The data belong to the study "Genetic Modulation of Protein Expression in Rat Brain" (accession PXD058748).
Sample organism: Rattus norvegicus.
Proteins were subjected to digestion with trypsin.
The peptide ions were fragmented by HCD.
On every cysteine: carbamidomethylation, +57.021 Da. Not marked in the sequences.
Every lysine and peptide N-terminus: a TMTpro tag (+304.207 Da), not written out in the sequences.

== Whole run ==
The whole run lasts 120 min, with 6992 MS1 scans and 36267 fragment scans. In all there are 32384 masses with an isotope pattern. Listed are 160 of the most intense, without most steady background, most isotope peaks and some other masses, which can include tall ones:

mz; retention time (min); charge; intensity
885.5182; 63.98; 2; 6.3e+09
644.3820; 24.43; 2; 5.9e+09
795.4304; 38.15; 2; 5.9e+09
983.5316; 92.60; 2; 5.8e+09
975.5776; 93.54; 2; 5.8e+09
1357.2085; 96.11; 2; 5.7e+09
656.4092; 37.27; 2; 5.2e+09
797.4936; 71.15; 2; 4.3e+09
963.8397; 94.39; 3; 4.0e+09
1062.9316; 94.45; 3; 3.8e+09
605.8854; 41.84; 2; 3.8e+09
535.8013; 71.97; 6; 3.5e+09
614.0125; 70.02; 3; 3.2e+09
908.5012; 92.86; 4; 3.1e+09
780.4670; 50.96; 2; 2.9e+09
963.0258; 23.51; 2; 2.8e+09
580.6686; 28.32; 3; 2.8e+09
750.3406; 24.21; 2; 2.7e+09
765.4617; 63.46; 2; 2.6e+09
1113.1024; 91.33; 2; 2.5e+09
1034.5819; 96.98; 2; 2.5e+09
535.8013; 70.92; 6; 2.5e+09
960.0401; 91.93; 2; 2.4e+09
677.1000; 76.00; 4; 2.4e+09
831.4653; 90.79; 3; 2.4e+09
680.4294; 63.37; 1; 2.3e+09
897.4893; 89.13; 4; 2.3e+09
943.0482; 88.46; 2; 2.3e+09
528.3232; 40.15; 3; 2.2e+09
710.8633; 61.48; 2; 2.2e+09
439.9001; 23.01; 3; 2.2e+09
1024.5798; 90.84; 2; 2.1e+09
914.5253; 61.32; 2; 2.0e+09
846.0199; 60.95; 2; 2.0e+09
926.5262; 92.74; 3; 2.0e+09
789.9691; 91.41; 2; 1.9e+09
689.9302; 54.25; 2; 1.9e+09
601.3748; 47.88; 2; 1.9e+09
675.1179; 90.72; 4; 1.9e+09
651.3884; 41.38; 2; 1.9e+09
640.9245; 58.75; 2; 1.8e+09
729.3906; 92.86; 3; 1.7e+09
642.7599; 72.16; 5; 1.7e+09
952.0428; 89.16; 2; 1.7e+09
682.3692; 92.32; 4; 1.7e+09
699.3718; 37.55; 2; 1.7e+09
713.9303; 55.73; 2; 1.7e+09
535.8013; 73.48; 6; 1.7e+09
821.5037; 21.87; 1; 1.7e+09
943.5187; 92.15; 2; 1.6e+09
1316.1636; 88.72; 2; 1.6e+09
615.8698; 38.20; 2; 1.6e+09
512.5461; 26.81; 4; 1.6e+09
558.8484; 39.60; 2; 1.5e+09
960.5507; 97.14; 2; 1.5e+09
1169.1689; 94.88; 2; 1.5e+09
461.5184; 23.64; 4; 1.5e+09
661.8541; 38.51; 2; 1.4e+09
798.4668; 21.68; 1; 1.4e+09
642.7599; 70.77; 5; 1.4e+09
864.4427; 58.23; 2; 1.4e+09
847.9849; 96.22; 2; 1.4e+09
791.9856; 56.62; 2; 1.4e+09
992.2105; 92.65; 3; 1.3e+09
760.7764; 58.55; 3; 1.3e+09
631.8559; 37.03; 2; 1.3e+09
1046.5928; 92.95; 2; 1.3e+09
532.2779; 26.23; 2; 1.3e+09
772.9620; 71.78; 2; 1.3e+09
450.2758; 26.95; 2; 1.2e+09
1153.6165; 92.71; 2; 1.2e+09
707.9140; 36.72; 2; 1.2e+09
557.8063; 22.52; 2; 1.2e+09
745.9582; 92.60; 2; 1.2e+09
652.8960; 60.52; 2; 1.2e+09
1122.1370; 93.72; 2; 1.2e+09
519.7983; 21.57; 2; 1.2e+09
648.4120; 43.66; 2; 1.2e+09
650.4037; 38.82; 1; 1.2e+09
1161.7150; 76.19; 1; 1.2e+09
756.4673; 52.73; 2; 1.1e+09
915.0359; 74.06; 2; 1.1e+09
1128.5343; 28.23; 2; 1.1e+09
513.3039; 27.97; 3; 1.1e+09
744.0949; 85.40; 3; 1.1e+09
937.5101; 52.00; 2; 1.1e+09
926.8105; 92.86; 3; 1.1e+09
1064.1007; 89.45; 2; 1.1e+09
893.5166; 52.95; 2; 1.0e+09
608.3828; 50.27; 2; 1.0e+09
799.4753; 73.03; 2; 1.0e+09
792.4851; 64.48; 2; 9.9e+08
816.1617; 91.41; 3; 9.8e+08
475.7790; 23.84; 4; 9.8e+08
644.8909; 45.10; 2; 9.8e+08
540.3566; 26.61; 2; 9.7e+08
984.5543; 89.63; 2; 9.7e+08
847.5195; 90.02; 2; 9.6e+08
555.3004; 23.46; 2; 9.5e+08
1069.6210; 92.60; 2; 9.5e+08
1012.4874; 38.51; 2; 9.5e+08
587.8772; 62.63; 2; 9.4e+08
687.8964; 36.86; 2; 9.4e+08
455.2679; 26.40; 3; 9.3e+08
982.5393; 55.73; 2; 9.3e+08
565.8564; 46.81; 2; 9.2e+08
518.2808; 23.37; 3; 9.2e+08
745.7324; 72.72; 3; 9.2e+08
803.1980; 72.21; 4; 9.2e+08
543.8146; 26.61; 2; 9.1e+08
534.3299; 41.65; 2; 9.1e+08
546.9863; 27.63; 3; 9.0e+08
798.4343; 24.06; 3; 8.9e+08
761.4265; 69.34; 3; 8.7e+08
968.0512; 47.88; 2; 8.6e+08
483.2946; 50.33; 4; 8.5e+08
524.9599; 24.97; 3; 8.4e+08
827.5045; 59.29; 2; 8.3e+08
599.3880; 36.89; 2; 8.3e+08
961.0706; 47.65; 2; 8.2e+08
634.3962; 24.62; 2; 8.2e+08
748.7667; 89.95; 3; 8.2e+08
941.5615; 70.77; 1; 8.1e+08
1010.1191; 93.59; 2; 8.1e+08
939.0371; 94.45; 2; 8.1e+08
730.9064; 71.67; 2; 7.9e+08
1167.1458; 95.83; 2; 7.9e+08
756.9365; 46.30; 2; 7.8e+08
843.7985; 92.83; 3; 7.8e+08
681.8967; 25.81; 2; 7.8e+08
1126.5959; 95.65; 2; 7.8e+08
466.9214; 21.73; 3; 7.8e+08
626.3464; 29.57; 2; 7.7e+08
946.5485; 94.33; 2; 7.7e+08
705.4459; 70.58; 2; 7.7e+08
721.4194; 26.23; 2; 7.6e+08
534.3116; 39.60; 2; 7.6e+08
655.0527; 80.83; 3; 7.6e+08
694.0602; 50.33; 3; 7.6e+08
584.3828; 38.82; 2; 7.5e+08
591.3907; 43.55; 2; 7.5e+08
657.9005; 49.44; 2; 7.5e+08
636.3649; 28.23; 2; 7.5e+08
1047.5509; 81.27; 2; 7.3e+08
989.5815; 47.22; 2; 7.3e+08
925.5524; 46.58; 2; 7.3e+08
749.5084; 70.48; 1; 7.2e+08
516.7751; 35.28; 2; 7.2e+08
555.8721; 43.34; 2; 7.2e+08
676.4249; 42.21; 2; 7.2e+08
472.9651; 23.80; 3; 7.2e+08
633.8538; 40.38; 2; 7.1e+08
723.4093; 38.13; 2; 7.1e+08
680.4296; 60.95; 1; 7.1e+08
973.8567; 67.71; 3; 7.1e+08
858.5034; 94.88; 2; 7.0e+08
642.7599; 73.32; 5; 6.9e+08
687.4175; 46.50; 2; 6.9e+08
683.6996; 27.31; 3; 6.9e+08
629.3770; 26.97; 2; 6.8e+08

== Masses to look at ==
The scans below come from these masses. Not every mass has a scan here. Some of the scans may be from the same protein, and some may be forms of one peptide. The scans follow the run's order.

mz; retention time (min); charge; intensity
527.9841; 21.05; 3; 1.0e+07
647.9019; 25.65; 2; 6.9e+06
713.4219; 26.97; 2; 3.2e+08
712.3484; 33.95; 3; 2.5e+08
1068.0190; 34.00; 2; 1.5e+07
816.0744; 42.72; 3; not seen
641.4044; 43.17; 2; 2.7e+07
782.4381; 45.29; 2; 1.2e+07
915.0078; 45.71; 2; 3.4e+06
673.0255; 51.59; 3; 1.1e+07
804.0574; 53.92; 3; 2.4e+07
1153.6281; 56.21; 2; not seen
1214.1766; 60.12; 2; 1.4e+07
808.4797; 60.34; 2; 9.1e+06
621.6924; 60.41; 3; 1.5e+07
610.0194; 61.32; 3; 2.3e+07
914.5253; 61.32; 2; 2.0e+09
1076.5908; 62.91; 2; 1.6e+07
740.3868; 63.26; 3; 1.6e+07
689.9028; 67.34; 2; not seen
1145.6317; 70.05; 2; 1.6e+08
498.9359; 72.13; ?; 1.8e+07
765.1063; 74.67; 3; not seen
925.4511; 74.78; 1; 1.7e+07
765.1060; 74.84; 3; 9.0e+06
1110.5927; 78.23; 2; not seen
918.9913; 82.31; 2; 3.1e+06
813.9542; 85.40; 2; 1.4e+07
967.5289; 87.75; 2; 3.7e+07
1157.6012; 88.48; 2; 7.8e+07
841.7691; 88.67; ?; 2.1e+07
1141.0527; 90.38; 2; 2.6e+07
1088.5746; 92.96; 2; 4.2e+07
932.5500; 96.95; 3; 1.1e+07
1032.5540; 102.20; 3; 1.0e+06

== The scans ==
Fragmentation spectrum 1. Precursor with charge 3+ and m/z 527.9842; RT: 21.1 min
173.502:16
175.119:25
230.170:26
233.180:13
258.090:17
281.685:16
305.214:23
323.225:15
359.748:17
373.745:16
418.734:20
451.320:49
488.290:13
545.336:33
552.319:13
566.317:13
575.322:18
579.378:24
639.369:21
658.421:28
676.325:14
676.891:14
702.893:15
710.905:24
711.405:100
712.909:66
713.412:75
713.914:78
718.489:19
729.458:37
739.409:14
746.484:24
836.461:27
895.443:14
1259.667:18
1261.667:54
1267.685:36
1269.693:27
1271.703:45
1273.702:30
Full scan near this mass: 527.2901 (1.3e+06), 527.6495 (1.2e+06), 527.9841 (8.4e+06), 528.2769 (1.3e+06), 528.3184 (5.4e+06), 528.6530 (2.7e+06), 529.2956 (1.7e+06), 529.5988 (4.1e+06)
Likeliest peptide: RTIAPCQK
Confidence: 99%
Annotation: {"451.320": "y1", "579.378": "y2", "739.409": "y3", "836.461": "y4", "418.734": "y4^2", "281.685": "b2^2", "746.484": "b4", "373.745": "b4^2", "566.317": "b7^2", "552.319": "y7-H2O^2", "545.336": "b2-NH3", "658.421": "b3-NH3", "729.458": "b4-NH3", "718.489": "a4", "305.214": "whole tag"}

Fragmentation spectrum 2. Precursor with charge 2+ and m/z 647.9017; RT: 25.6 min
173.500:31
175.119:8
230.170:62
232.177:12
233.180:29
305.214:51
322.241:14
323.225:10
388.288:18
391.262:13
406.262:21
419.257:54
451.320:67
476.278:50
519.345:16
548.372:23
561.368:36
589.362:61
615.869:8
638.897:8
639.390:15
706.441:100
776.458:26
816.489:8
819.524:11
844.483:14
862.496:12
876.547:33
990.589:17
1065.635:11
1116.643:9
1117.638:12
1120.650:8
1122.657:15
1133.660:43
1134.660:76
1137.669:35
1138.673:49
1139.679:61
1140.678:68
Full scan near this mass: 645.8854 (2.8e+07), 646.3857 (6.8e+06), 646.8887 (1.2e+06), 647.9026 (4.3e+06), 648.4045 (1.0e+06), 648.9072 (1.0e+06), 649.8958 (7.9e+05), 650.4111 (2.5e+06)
Likeliest peptide: NGLGPTK
Confidence: 85%
Not ruled out: another sequence or form - 15%
Annotation: {"451.320": "y1", "706.441": "y4", "819.524": "y5", "876.547": "y6", "419.257": "b1", "476.278": "b2", "589.362": "b3", "844.483": "b6", "391.262": "a1", "561.368": "a3", "816.489": "a6", "638.897": "prec-H2O^2", "639.390": "prec-NH3^2", "305.214": "whole tag"}

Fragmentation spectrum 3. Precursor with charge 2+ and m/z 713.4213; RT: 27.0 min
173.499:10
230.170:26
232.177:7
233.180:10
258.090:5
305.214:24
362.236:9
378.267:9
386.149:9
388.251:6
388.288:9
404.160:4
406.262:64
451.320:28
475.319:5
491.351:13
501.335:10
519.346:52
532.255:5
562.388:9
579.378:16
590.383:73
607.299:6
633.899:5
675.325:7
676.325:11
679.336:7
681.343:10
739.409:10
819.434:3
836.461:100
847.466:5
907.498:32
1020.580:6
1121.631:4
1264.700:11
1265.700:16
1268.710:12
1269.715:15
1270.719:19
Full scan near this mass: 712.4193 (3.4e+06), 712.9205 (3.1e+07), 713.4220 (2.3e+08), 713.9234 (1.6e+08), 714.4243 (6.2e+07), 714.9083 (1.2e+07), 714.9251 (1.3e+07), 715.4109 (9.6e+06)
Against scan 1, this peptide measures about 156.10 Da lighter. Shared peaks include scan 1's y1, y2, y3 and y4. Moved by the same mass: scan 1's b4 to 590.383 (b3 here).
Likeliest peptide: TIAPCQK
Confidence: 99%
Annotation: {"451.320": "y1", "579.378": "y2", "739.409": "y3", "836.461": "y4", "907.498": "y5", "1020.580": "y6", "406.262": "b1", "519.346": "b2", "590.383": "b3", "847.466": "b5", "819.434": "y4-NH3", "501.335": "b2-H2O", "378.267": "a1", "491.351": "a2", "562.388": "a3", "258.090": "int(PC)", "386.149": "int(PCQ)", "305.214": "whole tag"}

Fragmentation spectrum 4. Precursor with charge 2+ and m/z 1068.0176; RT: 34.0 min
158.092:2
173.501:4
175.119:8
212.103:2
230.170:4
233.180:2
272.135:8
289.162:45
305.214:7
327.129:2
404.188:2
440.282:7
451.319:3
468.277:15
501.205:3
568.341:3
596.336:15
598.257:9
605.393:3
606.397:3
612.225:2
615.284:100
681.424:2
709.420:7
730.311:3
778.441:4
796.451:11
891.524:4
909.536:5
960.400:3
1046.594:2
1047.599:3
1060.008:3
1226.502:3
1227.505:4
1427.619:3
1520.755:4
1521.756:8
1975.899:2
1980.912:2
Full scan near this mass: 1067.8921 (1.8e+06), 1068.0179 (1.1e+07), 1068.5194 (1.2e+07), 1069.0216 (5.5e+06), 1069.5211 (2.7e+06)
Likeliest peptide: YQLSIHETEDPNDNR
Confidence: 99%
Annotation: {"175.119": "y1", "289.162": "y2", "404.188": "y3", "615.284": "y5", "730.311": "y6", "960.400": "y8", "1226.502": "y10", "468.277": "b1", "596.336": "b2", "709.420": "b3", "796.451": "b4", "909.536": "b5", "1046.594": "b6", "1520.755": "b10", "158.092": "y1-NH3", "272.135": "y2-NH3", "501.205": "y4-NH3", "598.257": "y5-NH3", "778.441": "b4-H2O", "891.524": "b5-H2O", "440.282": "a1", "568.341": "a2", "681.424": "a3", "212.103": "int(PN)", "327.129": "int(DPN)", "305.214": "whole tag"}

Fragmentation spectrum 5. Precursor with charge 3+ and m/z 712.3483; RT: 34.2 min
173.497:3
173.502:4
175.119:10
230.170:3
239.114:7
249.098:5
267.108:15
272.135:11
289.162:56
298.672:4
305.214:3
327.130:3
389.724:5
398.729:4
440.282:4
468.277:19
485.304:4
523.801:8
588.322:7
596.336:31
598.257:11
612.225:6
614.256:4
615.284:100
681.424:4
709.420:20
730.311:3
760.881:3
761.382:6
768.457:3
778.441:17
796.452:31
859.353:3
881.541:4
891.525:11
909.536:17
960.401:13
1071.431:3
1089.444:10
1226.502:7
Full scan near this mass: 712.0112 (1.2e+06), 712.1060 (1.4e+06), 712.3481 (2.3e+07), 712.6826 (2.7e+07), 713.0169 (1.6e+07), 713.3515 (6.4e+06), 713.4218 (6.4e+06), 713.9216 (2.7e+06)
The same neutral mass as scan 4, in a different charge state and at about the same time. Recurring here: scan 4's b4, b5, y1, y2, y5, y6, y8 and y10.
Likeliest peptide: YQLSIHETEDPNDNR
Confidence: 99%
Annotation: {"175.119": "y1", "289.162": "y2", "615.284": "y5", "730.311": "y6", "859.353": "y7", "960.401": "y8", "1089.444": "y9", "1226.502": "y10", "468.277": "b1", "596.336": "b2", "709.420": "b3", "796.452": "b4", "909.536": "b5", "523.801": "b6^2", "588.322": "b7^2", "760.881": "b10^2", "272.135": "y2-NH3", "598.257": "y5-NH3", "1071.431": "y9-H2O", "778.441": "b4-H2O", "891.525": "b5-H2O", "440.282": "a1", "681.424": "a3", "768.457": "a4", "881.541": "a5", "239.114": "int(HE-CO)", "249.098": "int(HE-H2O)", "267.108": "int(HE)", "327.130": "int(DPN)", "305.214": "whole tag"}

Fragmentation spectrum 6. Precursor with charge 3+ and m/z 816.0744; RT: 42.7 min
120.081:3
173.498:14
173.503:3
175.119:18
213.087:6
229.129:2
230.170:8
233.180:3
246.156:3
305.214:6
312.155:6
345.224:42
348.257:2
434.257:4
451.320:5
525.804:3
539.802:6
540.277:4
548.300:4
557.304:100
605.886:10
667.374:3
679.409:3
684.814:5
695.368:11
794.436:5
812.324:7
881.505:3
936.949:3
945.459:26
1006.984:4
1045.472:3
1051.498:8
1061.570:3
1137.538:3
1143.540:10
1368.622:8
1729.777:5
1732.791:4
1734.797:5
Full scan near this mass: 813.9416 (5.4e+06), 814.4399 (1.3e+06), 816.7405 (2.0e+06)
Likeliest peptide: ENFVAGRPPEMGQGDPDVAR
Confidence: 99%
Annotation: {"175.119": "y1", "246.156": "y2", "345.224": "y3", "557.304": "y5", "1045.472": "y10", "1368.622": "y13", "684.814": "y13^2", "1006.984": "y19^2", "434.257": "b1", "548.300": "b2", "695.368": "b3", "794.436": "b4", "539.802": "b7^2", "945.459": "b15^2", "1051.498": "b17^2", "229.129": "y2-NH3", "540.277": "y5-NH3", "1061.570": "b7-NH3", "936.949": "b15-NH3^2", "667.374": "a3", "213.087": "int(DP)", "312.155": "int(PDV)", "120.081": "F immonium", "305.214": "whole tag"}

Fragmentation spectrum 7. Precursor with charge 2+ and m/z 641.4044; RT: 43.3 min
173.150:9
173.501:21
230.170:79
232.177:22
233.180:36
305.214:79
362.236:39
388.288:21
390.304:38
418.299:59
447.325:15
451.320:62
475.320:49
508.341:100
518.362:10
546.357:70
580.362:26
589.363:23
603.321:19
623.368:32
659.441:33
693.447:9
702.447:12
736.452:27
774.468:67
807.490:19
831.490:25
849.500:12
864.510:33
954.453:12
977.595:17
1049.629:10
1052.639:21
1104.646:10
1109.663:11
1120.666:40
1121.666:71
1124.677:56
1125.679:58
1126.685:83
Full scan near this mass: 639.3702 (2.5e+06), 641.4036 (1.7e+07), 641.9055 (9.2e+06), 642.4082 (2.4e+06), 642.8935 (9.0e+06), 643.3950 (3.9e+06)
Likeliest peptide: GLALDGK
Confidence: 80%
Not ruled out: GIALDGK - 15%
Leucine and isoleucine cannot be told apart here.
Annotation (top candidate): {"451.320": "y1", "508.341": "y2", "623.368": "y3", "736.452": "y4", "807.490": "y5", "362.236": "b1", "475.320": "b2", "546.357": "b3", "659.441": "b4", "774.468": "b5", "831.490": "b6", "447.325": "a2", "518.362": "a3", "305.214": "whole tag"}

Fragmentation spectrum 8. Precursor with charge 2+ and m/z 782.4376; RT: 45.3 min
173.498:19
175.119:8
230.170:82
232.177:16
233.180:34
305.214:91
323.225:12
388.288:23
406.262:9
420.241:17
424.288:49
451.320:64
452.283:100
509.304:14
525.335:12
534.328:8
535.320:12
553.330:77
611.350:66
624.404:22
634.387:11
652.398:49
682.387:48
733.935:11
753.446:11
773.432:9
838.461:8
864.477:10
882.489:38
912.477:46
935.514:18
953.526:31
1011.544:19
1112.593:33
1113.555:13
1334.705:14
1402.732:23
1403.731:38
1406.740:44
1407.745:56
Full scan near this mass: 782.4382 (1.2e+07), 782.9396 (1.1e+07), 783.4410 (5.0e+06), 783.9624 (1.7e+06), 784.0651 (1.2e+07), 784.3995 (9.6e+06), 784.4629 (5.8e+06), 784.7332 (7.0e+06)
Likeliest peptide: FTVETACK
Confidence: 98%
Annotation: {"451.320": "y1", "611.350": "y2", "682.387": "y3", "912.477": "y5", "1011.544": "y6", "1112.593": "y7", "452.283": "b1", "553.330": "b2", "652.398": "b3", "882.489": "b5", "953.526": "b6", "1113.555": "b7", "535.320": "b2-H2O", "634.387": "b3-H2O", "864.477": "b5-H2O", "935.514": "b6-H2O", "424.288": "a1", "525.335": "a2", "624.404": "a3", "773.432": "prec-H2O^2", "305.214": "whole tag"}

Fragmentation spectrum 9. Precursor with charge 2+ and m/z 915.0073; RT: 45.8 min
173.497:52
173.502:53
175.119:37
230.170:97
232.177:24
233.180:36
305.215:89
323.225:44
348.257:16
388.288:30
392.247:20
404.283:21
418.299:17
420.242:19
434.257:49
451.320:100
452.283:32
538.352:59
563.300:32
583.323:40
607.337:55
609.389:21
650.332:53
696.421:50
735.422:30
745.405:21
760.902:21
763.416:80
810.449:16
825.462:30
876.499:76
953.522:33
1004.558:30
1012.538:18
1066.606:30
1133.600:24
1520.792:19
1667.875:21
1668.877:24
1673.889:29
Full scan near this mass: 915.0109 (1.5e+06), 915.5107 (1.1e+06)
Likeliest peptide: EESLIQESASK
Confidence: 99%
Annotation: {"451.320": "y1", "538.352": "y2", "609.389": "y3", "696.421": "y4", "825.462": "y5", "953.522": "y6", "1066.606": "y7", "434.257": "b1", "563.300": "b2", "650.332": "b3", "763.416": "b4", "876.499": "b5", "1004.558": "b6", "1133.600": "b7", "745.405": "b4-H2O", "735.422": "a4", "305.215": "whole tag"}

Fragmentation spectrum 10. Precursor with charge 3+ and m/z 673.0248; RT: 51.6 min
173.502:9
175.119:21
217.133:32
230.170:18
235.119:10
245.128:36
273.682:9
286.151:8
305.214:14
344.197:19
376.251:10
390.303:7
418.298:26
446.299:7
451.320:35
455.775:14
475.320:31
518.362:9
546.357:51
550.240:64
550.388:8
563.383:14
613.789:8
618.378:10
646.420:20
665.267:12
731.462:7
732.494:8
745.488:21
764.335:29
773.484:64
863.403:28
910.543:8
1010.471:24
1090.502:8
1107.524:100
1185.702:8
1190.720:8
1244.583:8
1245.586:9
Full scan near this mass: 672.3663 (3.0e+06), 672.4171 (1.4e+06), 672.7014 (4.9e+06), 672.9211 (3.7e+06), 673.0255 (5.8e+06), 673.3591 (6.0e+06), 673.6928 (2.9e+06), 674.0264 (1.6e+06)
Likeliest peptide: LGAQVHPFVVDCSQR
Confidence: 99%
Annotation: {"175.119": "y1", "550.240": "y4", "665.267": "y5", "764.335": "y6", "863.403": "y7", "1010.471": "y8", "1107.524": "y9", "1244.583": "y10", "418.298": "b1", "475.320": "b2", "546.357": "b3", "773.484": "b5", "910.543": "b6", "455.775": "b6^2", "286.151": "y2-NH3", "1090.502": "y9-NH3", "613.789": "y10-H2O^2", "390.303": "a1", "518.362": "a3", "745.488": "a5", "217.133": "int(PF-CO)", "235.119": "int(HP)", "245.128": "int(PF)", "344.197": "int(PFV)", "305.214": "whole tag", "1245.586": "y10 isotope"}

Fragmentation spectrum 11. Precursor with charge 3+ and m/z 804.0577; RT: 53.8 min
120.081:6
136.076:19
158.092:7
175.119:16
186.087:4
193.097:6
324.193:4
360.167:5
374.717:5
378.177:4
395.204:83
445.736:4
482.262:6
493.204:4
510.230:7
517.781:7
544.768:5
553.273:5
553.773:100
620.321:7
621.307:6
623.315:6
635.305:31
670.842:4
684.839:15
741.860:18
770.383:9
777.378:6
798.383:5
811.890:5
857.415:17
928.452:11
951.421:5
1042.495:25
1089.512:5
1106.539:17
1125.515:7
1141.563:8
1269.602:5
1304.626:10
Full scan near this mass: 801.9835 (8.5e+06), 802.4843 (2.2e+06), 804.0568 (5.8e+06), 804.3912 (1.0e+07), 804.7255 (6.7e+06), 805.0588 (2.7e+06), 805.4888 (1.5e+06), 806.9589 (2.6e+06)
Likeliest peptide: RGEENTDYVNASFIDGYR
Confidence: 99%
Annotation: {"175.119": "y1", "395.204": "y3", "510.230": "y4", "623.315": "y5", "770.383": "y6", "857.415": "y7", "928.452": "y8", "1042.495": "y9", "1141.563": "y10", "1304.626": "y11", "324.193": "b3^2", "445.736": "b5^2", "1106.539": "b7", "553.773": "b7^2", "1269.602": "b8", "635.305": "b8^2", "684.839": "b9^2", "741.860": "b10^2", "777.378": "b11^2", "158.092": "y1-NH3", "378.177": "y3-NH3", "493.204": "y4-NH3", "1089.512": "b7-NH3", "544.768": "b7-H2O^2", "811.890": "b12-H2O^2", "798.383": "prec-NH3^3", "186.087": "int(NA)", "120.081": "F immonium", "136.076": "Y immonium"}

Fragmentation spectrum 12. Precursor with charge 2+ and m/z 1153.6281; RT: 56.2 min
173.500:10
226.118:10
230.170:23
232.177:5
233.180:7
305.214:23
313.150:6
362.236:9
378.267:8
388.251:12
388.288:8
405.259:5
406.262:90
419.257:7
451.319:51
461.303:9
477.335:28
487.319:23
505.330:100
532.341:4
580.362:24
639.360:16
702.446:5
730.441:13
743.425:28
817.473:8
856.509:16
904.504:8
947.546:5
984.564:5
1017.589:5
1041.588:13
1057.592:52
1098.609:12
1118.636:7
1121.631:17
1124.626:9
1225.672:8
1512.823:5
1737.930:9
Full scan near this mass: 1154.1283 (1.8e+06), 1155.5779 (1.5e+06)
Likeliest peptide: TVPQSSLTM(ox)GQLYEK
Confidence: 99%
Annotation: {"451.319": "y1", "580.362": "y2", "743.425": "y3", "856.509": "y4", "984.564": "y5", "1041.588": "y6", "406.262": "b1", "505.330": "b2", "730.441": "b4", "817.473": "b5", "904.504": "b6", "1017.589": "b7", "1118.636": "b8", "1124.626": "y7-CH4SO", "1225.672": "y8-CH4SO", "1512.823": "y11-CH4SO", "1737.930": "y13-CH4SO", "487.319": "b2-H2O", "378.267": "a1", "477.335": "a2", "702.446": "a4", "1121.631": "prec-CH4SO^2", "226.118": "int(PQ)", "313.150": "int(PQS)", "305.214": "whole tag"}

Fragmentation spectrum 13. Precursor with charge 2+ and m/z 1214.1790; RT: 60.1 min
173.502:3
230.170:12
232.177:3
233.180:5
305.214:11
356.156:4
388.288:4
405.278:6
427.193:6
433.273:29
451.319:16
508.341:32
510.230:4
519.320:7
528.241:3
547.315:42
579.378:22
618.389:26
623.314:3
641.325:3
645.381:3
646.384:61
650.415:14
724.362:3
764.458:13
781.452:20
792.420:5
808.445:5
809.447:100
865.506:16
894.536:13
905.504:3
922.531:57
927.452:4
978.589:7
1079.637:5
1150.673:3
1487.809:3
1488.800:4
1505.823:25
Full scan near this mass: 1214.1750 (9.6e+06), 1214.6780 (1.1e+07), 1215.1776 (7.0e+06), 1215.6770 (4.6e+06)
Likeliest peptide: QNVYIPGSNATLTNAAGK
Confidence: 99%
Annotation: {"451.319": "y1", "508.341": "y2", "579.378": "y3", "650.415": "y4", "764.458": "y5", "865.506": "y6", "978.589": "y7", "1079.637": "y8", "1150.673": "y9", "1505.823": "y13", "433.273": "b1", "547.315": "b2", "646.384": "b3", "809.447": "b4", "922.531": "b5", "1487.809": "y13-H2O", "1488.800": "y13-NH3", "792.420": "b4-NH3", "905.504": "b5-NH3", "405.278": "a1", "519.320": "a2", "618.389": "a3", "781.452": "a4", "894.536": "a5", "356.156": "int(PGSN)", "427.193": "int(PGSNA)", "528.241": "int(PGSNAT)", "305.214": "whole tag"}

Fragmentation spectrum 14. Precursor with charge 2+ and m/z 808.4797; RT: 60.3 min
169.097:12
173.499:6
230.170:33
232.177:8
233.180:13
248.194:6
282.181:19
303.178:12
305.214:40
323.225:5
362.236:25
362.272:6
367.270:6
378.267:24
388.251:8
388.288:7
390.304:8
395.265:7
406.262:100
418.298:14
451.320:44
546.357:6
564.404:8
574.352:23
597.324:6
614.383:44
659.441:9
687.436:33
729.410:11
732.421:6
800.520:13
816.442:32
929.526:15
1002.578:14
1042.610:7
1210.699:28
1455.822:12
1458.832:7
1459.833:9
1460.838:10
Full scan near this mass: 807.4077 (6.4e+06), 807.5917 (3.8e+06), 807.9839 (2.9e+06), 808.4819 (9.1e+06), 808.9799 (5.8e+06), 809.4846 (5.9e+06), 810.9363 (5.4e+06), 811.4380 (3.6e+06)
Likeliest peptide: TPALISDYK
Confidence: 99%
Annotation: {"451.320": "y1", "614.383": "y2", "729.410": "y3", "816.442": "y4", "929.526": "y5", "1042.610": "y6", "1210.699": "y8", "406.262": "b1", "574.352": "b3", "687.436": "b4", "800.520": "b5", "1002.578": "b7", "378.267": "a1", "546.357": "a3", "659.441": "a4", "169.097": "int(PA)", "282.181": "int(PAL)", "395.265": "int(PALI)", "597.324": "int(PALISD)", "305.214": "whole tag"}

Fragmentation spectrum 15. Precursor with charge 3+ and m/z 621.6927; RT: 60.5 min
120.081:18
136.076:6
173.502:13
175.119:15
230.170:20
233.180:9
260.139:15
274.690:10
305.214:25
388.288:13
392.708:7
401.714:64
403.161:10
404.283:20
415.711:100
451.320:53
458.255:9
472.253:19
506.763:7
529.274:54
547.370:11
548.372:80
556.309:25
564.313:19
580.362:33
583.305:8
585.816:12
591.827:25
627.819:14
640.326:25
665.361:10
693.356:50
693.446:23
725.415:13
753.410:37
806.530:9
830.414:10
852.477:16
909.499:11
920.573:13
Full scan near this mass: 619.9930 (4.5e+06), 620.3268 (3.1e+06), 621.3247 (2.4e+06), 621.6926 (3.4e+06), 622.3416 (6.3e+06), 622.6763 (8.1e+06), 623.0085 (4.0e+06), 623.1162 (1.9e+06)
Likeliest peptide: VCEHLNLLEK
Confidence: 99%
Annotation: {"451.320": "y1", "580.362": "y2", "693.446": "y3", "806.530": "y4", "920.573": "y5", "404.283": "b1", "564.313": "b2", "693.356": "b3", "830.414": "b4", "415.711": "b4^2", "472.253": "b5^2", "529.274": "b6^2", "585.816": "b7^2", "665.361": "a3", "305.214": "whole tag"}

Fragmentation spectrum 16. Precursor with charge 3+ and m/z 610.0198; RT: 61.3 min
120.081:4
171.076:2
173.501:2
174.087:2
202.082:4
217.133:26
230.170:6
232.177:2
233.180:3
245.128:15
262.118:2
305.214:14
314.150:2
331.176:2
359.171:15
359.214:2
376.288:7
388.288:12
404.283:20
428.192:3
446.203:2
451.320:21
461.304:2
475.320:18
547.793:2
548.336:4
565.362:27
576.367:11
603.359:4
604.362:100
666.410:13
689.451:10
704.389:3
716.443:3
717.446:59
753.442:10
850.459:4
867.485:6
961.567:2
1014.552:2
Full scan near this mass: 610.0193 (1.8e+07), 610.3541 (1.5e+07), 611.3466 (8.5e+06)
Likeliest peptide: VAEIPFNSTNK
Confidence: 99%
Annotation: {"451.320": "y1", "565.362": "y2", "666.410": "y3", "753.442": "y4", "867.485": "y5", "1014.552": "y6", "404.283": "b1", "475.320": "b2", "604.362": "b3", "717.446": "b4", "961.567": "b6", "548.336": "y2-NH3", "850.459": "y5-NH3", "547.793": "y7-NH3^2", "376.288": "a1", "576.367": "a3", "689.451": "a4", "174.087": "int(NS-CO)", "202.082": "int(NS)", "217.133": "int(PF-CO)", "245.128": "int(PF)", "262.118": "int(FN)", "359.171": "int(PFN)", "446.203": "int(PFNS)", "120.081": "F immonium", "305.214": "whole tag"}

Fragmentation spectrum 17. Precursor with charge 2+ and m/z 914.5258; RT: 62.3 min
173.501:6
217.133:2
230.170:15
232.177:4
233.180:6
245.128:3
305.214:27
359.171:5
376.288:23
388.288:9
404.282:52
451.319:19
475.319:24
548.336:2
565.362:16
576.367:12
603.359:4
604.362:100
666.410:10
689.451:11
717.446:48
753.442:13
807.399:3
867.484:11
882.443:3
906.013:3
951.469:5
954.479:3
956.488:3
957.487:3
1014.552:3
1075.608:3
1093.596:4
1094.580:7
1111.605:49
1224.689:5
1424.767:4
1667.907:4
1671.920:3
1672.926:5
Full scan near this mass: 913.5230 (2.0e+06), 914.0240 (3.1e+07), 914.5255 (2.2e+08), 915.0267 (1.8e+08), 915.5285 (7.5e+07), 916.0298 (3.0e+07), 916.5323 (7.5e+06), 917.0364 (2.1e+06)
Same neutral mass as scan 16, at another charge. Recurring here: that scan's b3, b4, y1, y2, y3, y4, y5 and y6.
Likeliest peptide: VAEIPFNSTNK
Confidence: 99%
Annotation: {"451.319": "y1", "565.362": "y2", "666.410": "y3", "753.442": "y4", "867.484": "y5", "1014.552": "y6", "1111.605": "y7", "1224.689": "y8", "1424.767": "y10", "404.282": "b1", "475.319": "b2", "604.362": "b3", "717.446": "b4", "1075.608": "b7", "548.336": "y2-NH3", "1093.596": "y7-H2O", "1094.580": "y7-NH3", "376.288": "a1", "576.367": "a3", "689.451": "a4", "906.013": "prec-NH3^2", "217.133": "int(PF-CO)", "245.128": "int(PF)", "359.171": "int(PFN)", "305.214": "whole tag"}

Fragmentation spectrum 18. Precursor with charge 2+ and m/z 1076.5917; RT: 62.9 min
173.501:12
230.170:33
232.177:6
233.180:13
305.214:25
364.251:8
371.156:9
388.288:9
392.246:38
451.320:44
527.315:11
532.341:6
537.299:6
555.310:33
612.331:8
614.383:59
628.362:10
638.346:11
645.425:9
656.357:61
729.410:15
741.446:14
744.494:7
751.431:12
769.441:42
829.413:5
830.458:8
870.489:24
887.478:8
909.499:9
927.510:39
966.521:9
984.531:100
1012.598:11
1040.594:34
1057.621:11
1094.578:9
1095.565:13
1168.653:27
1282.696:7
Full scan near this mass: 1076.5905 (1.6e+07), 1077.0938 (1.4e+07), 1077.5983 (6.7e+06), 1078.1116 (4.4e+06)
Likeliest peptide: SYTITGLQPGTDYK
Confidence: 99%
Annotation: {"451.320": "y1", "614.383": "y2", "729.410": "y3", "830.458": "y4", "887.478": "y5", "984.531": "y6", "1282.696": "y9", "392.246": "b1", "555.310": "b2", "656.357": "b3", "769.441": "b4", "870.489": "b5", "927.510": "b6", "1040.594": "b7", "1168.653": "b8", "966.521": "y6-H2O", "1094.578": "y7-H2O", "1095.565": "y7-NH3", "537.299": "b2-H2O", "638.346": "b3-H2O", "751.431": "b4-H2O", "909.499": "b6-H2O", "364.251": "a1", "527.315": "a2", "628.362": "a3", "741.446": "a4", "1012.598": "a7", "371.156": "int(PGTD)", "305.214": "whole tag"}

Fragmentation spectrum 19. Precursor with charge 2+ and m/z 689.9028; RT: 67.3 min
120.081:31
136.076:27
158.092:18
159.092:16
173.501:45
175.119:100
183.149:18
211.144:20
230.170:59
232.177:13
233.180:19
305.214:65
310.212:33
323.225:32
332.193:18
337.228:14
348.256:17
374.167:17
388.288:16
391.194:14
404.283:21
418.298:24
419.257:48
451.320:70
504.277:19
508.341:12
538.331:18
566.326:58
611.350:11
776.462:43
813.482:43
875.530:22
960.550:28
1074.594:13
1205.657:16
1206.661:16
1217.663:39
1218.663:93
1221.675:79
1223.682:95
Likeliest peptide: NFPLVISER
Confidence: 99%
Annotation: {"175.119": "y1", "391.194": "y3", "504.277": "y4", "813.482": "y7", "960.550": "y8", "419.257": "b1", "566.326": "b2", "776.462": "b4", "875.530": "b5", "158.092": "y1-NH3", "374.167": "y3-NH3", "538.331": "a2", "310.212": "int(PLV)", "120.081": "F immonium", "305.214": "whole tag"}

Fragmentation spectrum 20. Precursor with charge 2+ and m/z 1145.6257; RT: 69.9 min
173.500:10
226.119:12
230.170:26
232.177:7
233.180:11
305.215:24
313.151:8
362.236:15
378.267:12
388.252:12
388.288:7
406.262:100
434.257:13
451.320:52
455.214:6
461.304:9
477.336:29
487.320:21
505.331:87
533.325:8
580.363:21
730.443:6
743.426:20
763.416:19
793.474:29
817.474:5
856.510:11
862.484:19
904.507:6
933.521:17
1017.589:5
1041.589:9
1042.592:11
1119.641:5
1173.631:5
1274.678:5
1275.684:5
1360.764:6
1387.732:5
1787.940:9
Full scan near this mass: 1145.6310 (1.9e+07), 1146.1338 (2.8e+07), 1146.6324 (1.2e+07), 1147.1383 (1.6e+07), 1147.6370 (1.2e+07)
Against scan 12, this peptide measures about 16.00 Da lighter. Shared peaks include scan 12's b5, b6, b7, y1, y2, y3, y4 and y6.
Likeliest peptide: TVPQSSLTMGQLYEK
Confidence: 90%
Annotation: {"451.320": "y1", "580.363": "y2", "743.426": "y3", "856.510": "y4", "1041.589": "y6", "406.262": "b1", "505.331": "b2", "730.443": "b4", "817.474": "b5", "904.507": "b6", "1017.589": "b7", "487.320": "b2-H2O", "378.267": "a1", "477.336": "a2", "226.119": "int(PQ)", "313.151": "int(PQS)", "305.215": "whole tag", "1042.592": "y6 isotope"}

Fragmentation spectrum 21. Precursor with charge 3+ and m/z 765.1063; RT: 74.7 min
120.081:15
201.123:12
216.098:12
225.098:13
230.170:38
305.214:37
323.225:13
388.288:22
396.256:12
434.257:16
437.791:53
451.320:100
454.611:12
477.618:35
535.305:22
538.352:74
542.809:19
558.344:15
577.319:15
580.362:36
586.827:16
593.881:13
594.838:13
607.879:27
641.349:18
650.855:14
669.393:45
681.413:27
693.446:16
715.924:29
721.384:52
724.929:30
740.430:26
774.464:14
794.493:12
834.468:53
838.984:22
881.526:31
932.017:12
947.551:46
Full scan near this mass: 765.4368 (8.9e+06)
Likeliest peptide: ETWILHSQISTIEK
Confidence: 99%
Annotation: {"451.320": "y1", "580.362": "y2", "693.446": "y3", "794.493": "y4", "881.526": "y5", "434.257": "b1", "535.305": "b2", "721.384": "b3", "834.468": "b4", "947.551": "b5", "542.809": "b6^2", "577.319": "b7-H2O^2", "641.349": "b8-H2O^2", "201.123": "int(IS)", "216.098": "int(SQ)", "225.098": "int(HS)", "305.214": "whole tag"}

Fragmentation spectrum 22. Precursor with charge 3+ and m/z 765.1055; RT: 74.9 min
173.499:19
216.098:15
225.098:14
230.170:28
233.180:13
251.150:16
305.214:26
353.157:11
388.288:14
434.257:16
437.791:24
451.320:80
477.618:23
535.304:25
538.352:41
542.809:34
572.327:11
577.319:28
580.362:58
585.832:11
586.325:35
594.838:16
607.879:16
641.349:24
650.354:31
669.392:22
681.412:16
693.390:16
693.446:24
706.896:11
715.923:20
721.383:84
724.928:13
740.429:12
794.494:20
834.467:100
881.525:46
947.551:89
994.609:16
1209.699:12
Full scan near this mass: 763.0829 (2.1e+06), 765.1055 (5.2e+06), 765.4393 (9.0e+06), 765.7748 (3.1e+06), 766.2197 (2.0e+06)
Same precursor as scan 21 and at about the same time. Shared peaks include that scan's b4, b5, b6^2, y1, y2, y3, y4 and y5.
Likeliest peptide: ETWILHSQISTIEK
Confidence: 99%
Annotation: {"451.320": "y1", "580.362": "y2", "693.446": "y3", "794.494": "y4", "881.525": "y5", "994.609": "y6", "1209.699": "y8", "434.257": "b1", "535.304": "b2", "721.383": "b3", "834.467": "b4", "947.551": "b5", "542.809": "b6^2", "586.325": "b7^2", "650.354": "b8^2", "706.896": "b9^2", "577.319": "b7-H2O^2", "641.349": "b8-H2O^2", "693.390": "a3", "216.098": "int(SQ)", "225.098": "int(HS)", "251.150": "int(LH)", "353.157": "int(HSQ)", "305.214": "whole tag"}

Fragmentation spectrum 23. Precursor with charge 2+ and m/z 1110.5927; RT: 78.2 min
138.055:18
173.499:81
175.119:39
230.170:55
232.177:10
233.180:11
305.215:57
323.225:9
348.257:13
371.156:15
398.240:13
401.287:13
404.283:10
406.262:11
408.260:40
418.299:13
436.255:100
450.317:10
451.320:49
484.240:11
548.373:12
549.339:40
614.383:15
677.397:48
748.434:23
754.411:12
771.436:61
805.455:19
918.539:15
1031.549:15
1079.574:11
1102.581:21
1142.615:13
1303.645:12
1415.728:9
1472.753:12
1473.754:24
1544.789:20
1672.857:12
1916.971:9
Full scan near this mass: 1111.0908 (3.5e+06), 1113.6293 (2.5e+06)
Likeliest peptide: MLQAGLCGSQVPSGEILR
Confidence: 99%
Annotation: {"175.119": "y1", "401.287": "y3", "771.436": "y7", "1142.615": "y11", "1415.728": "y13", "1472.753": "y14", "436.255": "b1", "549.339": "b2", "677.397": "b3", "748.434": "b4", "805.455": "b5", "918.539": "b6", "754.411": "y7-NH3", "1672.857": "b14-H2O", "408.260": "a1", "371.156": "int(PSGE)", "484.240": "int(PSGEI)", "305.215": "whole tag"}

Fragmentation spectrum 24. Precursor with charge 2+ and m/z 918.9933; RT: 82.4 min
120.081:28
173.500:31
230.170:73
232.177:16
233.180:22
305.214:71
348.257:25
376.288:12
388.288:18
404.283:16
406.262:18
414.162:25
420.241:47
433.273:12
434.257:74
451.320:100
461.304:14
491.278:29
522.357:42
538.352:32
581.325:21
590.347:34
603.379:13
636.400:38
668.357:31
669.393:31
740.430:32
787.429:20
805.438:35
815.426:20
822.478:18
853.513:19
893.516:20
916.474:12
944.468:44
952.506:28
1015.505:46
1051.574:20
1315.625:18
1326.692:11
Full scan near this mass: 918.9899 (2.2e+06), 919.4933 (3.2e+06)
Likeliest peptide: EFSFEAWNAK
Confidence: 99%
Annotation: {"451.320": "y1", "522.357": "y2", "636.400": "y3", "822.478": "y4", "893.516": "y5", "434.257": "b1", "581.325": "b2", "668.357": "b3", "815.426": "b4", "944.468": "b5", "1015.505": "b6", "1315.625": "b8", "406.262": "a1", "787.429": "a4", "916.474": "a5", "120.081": "F immonium", "305.214": "whole tag"}

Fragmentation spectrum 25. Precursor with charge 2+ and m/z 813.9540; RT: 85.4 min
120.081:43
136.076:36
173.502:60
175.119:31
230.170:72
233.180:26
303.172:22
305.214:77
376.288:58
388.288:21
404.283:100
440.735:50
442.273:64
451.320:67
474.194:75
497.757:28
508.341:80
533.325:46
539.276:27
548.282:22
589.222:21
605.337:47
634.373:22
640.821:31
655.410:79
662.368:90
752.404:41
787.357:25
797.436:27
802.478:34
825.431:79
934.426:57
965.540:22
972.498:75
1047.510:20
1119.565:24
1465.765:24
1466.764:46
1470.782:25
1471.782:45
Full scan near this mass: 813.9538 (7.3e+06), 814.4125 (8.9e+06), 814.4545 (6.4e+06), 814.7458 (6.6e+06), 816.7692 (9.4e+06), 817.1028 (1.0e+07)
Likeliest peptide: VEEYFFGK
Confidence: 99%
Annotation: {"451.320": "y1", "508.341": "y2", "655.410": "y3", "802.478": "y4", "965.540": "y5", "404.283": "b1", "533.325": "b2", "662.368": "b3", "825.431": "b4", "972.498": "b5", "1119.565": "b6", "376.288": "a1", "634.373": "a3", "797.436": "a4", "120.081": "F immonium", "136.076": "Y immonium", "305.214": "whole tag"}

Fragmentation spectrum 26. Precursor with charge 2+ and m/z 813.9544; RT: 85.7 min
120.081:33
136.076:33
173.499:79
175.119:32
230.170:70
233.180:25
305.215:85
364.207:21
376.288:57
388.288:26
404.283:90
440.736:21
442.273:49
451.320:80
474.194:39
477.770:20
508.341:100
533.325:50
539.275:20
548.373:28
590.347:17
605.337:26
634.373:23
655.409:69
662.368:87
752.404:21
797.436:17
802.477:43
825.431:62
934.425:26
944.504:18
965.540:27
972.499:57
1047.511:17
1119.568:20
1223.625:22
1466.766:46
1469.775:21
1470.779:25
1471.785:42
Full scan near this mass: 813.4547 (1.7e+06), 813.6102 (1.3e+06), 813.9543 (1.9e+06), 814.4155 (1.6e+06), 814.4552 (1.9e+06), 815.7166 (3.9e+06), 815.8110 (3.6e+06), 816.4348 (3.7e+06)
Same precursor as scan 25 and at about the same time. Recurring here: scan 25's b4, b5, b6, y1, y2, y3, y4 and y5.
Likeliest peptide: VEEYFFGK
Confidence: 99%
Annotation: {"451.320": "y1", "508.341": "y2", "655.409": "y3", "802.477": "y4", "965.540": "y5", "1223.625": "y7", "404.283": "b1", "533.325": "b2", "662.368": "b3", "825.431": "b4", "972.499": "b5", "1119.568": "b6", "376.288": "a1", "634.373": "a3", "797.436": "a4", "944.504": "a5", "120.081": "F immonium", "136.076": "Y immonium", "305.215": "whole tag"}

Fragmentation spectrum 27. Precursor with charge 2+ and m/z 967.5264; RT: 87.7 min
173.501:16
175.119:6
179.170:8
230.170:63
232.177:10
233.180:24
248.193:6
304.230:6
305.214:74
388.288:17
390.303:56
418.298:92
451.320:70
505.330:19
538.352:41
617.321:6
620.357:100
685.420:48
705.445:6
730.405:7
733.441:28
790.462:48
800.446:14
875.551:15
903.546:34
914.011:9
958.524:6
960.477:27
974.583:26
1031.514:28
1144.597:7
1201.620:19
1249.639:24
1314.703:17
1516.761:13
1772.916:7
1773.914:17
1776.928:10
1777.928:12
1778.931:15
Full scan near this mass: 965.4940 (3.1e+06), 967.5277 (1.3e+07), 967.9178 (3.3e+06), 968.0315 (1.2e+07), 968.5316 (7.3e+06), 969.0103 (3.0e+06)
Likeliest peptide: ISDLGLACDFSK
Confidence: 99%
Annotation: {"451.320": "y1", "538.352": "y2", "685.420": "y3", "800.446": "y4", "960.477": "y5", "1031.514": "y6", "1144.597": "y7", "1201.620": "y8", "1314.703": "y9", "1516.761": "y11", "418.298": "b1", "505.330": "b2", "620.357": "b3", "733.441": "b4", "790.462": "b5", "903.546": "b6", "974.583": "b7", "1249.639": "b9", "390.303": "a1", "705.445": "a4", "875.551": "a6", "958.524": "prec-H2O^2", "305.214": "whole tag"}

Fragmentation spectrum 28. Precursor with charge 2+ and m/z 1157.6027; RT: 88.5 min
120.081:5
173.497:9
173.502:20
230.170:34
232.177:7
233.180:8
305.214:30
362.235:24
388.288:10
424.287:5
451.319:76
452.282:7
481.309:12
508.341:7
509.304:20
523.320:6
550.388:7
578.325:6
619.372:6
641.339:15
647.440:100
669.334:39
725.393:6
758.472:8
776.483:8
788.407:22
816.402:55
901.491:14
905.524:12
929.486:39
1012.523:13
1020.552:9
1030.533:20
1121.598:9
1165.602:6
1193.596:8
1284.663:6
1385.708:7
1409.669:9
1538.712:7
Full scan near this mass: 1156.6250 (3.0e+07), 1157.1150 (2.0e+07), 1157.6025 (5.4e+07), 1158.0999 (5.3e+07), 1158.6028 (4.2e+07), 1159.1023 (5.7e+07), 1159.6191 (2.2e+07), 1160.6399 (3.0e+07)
Likeliest peptide: GFCFITYTDEEPVK
Confidence: 99%
Annotation: {"451.319": "y1", "550.388": "y2", "647.440": "y3", "776.483": "y4", "905.524": "y5", "1020.552": "y6", "1121.598": "y7", "1284.663": "y8", "1385.708": "y9", "362.235": "b1", "509.304": "b2", "669.334": "b3", "816.402": "b4", "929.486": "b5", "1030.533": "b6", "1193.596": "b7", "1409.669": "b9", "1538.712": "b10", "758.472": "y4-H2O", "1012.523": "b6-H2O", "481.309": "a2", "641.339": "a3", "788.407": "a4", "901.491": "a5", "1165.602": "a7", "120.081": "F immonium", "305.214": "whole tag"}

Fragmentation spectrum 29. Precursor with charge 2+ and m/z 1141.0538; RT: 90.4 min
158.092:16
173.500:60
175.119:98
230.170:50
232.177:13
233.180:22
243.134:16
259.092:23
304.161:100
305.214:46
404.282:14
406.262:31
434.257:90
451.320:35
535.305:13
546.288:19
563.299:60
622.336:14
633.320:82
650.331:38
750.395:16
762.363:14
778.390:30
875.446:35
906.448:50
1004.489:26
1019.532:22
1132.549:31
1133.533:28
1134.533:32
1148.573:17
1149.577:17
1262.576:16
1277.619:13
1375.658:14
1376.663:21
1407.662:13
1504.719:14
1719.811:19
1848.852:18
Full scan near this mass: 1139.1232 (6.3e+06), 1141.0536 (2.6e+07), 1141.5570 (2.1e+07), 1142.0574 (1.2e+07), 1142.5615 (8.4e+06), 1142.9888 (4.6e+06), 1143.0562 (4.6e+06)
Likeliest peptide: EESQQLEEELESLEER
Confidence: 99%
Annotation: {"175.119": "y1", "304.161": "y2", "546.288": "y4", "633.320": "y5", "762.363": "y6", "875.446": "y7", "1004.489": "y8", "1133.533": "y9", "1262.576": "y10", "1375.658": "y11", "434.257": "b1", "563.299": "b2", "650.331": "b3", "778.390": "b4", "906.448": "b5", "1019.532": "b6", "1148.573": "b7", "1277.619": "b8", "158.092": "y1-NH3", "406.262": "a1", "535.305": "a2", "622.336": "a3", "750.395": "a4", "1132.549": "prec-NH3^2", "243.134": "int(LE)", "259.092": "int(EE)", "305.214": "whole tag", "1134.533": "y9 isotope", "1149.577": "b7 isotope", "1376.663": "y11 isotope"}

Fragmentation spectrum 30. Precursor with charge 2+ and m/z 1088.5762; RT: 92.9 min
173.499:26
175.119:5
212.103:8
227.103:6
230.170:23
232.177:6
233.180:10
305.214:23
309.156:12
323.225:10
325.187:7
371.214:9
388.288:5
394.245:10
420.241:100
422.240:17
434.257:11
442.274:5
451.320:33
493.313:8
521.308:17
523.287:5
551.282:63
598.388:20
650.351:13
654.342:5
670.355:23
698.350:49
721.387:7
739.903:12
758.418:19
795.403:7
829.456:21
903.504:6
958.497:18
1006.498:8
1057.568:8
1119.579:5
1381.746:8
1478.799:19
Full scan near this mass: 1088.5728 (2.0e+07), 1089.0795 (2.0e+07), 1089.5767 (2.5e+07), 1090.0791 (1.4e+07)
Likeliest peptide: NMFPPNLVEACFK selected as M+1
Confidence: 90%
Annotation: {"451.320": "y1", "598.388": "y2", "758.418": "y3", "829.456": "y4", "958.497": "y5", "1057.568": "y6", "1381.746": "y9", "1478.799": "y10", "739.903": "y10^2", "309.156": "int(PPN)", "325.187": "int(PNL)", "422.240": "int(PPNL)", "521.308": "int(PPNLV)", "650.351": "int(PPNLVE)", "305.214": "whole tag"}

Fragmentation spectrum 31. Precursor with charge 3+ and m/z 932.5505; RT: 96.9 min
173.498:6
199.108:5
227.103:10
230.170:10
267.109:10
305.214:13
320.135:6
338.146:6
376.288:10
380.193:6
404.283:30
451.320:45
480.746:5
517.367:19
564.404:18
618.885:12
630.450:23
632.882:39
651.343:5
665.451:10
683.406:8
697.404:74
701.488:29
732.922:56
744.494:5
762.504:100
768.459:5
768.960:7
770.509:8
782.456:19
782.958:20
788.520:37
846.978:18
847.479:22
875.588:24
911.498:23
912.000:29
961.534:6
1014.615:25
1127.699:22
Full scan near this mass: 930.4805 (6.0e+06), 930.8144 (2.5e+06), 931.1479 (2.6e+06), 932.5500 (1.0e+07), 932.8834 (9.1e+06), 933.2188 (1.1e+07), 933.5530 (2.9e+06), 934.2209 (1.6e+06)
Likeliest peptide: VLLASPELHEAVEEVLPTLK
Confidence: 99%
Annotation: {"451.320": "y1", "564.404": "y2", "665.451": "y3", "762.504": "y4", "875.588": "y5", "404.283": "b1", "517.367": "b2", "630.450": "b3", "701.488": "b4", "788.520": "b5", "1014.615": "b7", "1127.699": "b8", "632.882": "b9^2", "697.404": "b10^2", "732.922": "b11^2", "782.456": "b12^2", "846.978": "b13^2", "911.498": "b14^2", "744.494": "y4-H2O", "770.509": "b5-H2O", "376.288": "a1", "199.108": "int(PT)", "227.103": "int(PE)", "267.109": "int(HE)", "320.135": "int(HEA-H2O)", "338.146": "int(HEA)", "380.193": "int(ELH)", "305.214": "whole tag", "782.958": "b12^2 isotope", "847.479": "b13^2 isotope", "912.000": "b14^2 isotope"}

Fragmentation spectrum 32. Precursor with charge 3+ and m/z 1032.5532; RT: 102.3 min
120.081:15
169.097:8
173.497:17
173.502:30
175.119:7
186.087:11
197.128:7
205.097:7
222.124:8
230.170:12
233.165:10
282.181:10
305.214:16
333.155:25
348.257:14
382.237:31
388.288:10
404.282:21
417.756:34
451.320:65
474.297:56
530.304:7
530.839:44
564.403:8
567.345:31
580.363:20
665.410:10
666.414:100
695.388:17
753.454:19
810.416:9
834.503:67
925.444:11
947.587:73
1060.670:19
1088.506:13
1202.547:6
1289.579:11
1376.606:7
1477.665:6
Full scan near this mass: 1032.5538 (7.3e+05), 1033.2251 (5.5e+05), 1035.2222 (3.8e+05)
Likeliest peptide: VYVPALIFGQLLTSSNYDDDEK
Confidence: 99%
Annotation: {"451.320": "y1", "580.363": "y2", "695.388": "y3", "810.416": "y4", "925.444": "y5", "1088.506": "y6", "1202.547": "y7", "1289.579": "y8", "1376.606": "y9", "1477.665": "y10", "404.282": "b1", "567.345": "b2", "666.414": "b3", "834.503": "b5", "947.587": "b6", "1060.670": "b7", "169.097": "int(PA)", "186.087": "int(GQ)", "197.128": "int(VP)", "205.097": "int(FG)", "282.181": "int(PAL)", "333.155": "int(FGQ)", "120.081": "F immonium", "305.214": "whole tag"}

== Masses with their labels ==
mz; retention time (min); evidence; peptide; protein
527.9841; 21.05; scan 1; RTIAPCQK; Hspa9
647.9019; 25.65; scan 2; NGLGPTK; Fn1
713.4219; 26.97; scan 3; TIAPCQK; Hspa9
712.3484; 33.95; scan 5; YQLSIHETEDPNDNR; Atp1a3
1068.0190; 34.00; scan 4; YQLSIHETEDPNDNR; Atp1a3
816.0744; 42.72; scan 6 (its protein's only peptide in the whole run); ENFVAGRPPEMGQGDPDVAR; Fcsk (rests on one peptide)
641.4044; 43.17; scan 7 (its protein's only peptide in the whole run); GLALDGK (I or L uncertain); Arrb1 (or a close relative) (rests on one peptide)
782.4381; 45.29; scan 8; FTVETACK; Top2b
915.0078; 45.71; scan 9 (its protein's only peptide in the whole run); EESLIQESASK; Bicd2 (rests on one peptide)
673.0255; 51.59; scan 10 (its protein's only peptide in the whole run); LGAQVHPFVVDCSQR; Hsd17b11 (rests on one peptide)
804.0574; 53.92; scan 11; RGEENTDYVNASFIDGYR; Ptpra
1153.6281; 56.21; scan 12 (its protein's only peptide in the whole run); TVPQSSLTM(ox)GQLYEK; Gabarapl2 (rests on one peptide)
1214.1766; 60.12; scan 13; QNVYIPGSNATLTNAAGK; Pcdhgc5
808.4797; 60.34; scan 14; TPALISDYK; Top2b
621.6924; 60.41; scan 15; VCEHLNLLEK; Epb41l3
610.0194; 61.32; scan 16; VAEIPFNSTNK; Atp1a3 (or a close relative)
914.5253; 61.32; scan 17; VAEIPFNSTNK; Atp1a3 (or a close relative)
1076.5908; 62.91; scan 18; SYTITGLQPGTDYK; Fn1
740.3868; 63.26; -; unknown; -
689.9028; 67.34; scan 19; NFPLVISER; G protein-coupled receptor kinase (A6J244)
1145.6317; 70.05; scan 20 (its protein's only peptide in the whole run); TVPQSSLTMGQLYEK; Gabarapl2 (rests on one peptide)
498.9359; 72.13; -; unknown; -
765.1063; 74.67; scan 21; ETWILHSQISTIEK; Mtmr7
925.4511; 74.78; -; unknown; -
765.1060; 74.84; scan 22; ETWILHSQISTIEK; Mtmr7
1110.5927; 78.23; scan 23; MLQAGLCGSQVPSGEILR; Elp1
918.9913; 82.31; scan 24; EFSFEAWNAK; Gtf2i
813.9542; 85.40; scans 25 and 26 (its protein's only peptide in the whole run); VEEYFFGK; Erap1 (rests on one peptide)
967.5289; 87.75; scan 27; ISDLGLACDFSK; G protein-coupled receptor kinase (A6J244) (or a close relative)
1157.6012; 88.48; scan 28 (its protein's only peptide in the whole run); GFCFITYTDEEPVK; Hnrnpdl (rests on one peptide)
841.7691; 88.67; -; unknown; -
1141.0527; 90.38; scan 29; EESQQLEEELESLEER; Mtmr7
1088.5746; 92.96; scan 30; NMFPPNLVEACFK selected as M+1; Slc1a3 (or a close relative)
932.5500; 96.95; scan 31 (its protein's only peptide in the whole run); VLLASPELHEAVEEVLPTLK; Slc27a2 (rests on one peptide)
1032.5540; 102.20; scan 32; VYVPALIFGQLLTSSNYDDDEK; Top2b

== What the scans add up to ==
- Scans 1 and 3: 2 peptides of Stress-70 protein, mitochondrial (Hspa9, P48721). These scans cover residues 361-368 of its 679 residues.
- Scans 2 and 18: 2 peptides of Fibronectin (Fn1, P04937). These scans cover residues 1670-1676 and 1957-1970 of its 2477 residues.
- Scans 4, 5, 16 and 17: 2 peptides of Sodium/potassium-transporting ATPase subunit alpha-3 (Atp1a3, P06687). These scans cover residues 467-492 of its 1013 residues. 1 of the peptides could also come from a close relative.
- Scans 8, 14 and 32: 3 peptides of DNA topoisomerase 2 (Top2b, A0A8I5Y7L4). These scans cover residues 144-165, 186-193 and 959-967 of its 1614 residues.
- Scans 19 and 27: 2 peptides of G protein-coupled receptor kinase (rCG_21634, A6J244). These scans cover residues 236-247 and 411-419 of its 591 residues. 1 of the peptides could also come from a close relative.
- Scans 21, 22 and 29: 2 peptides of Myotubularin related protein 7 (Mtmr7, A0A8I6GGY0). These scans cover residues 71-84 and 550-565 of its 684 residues.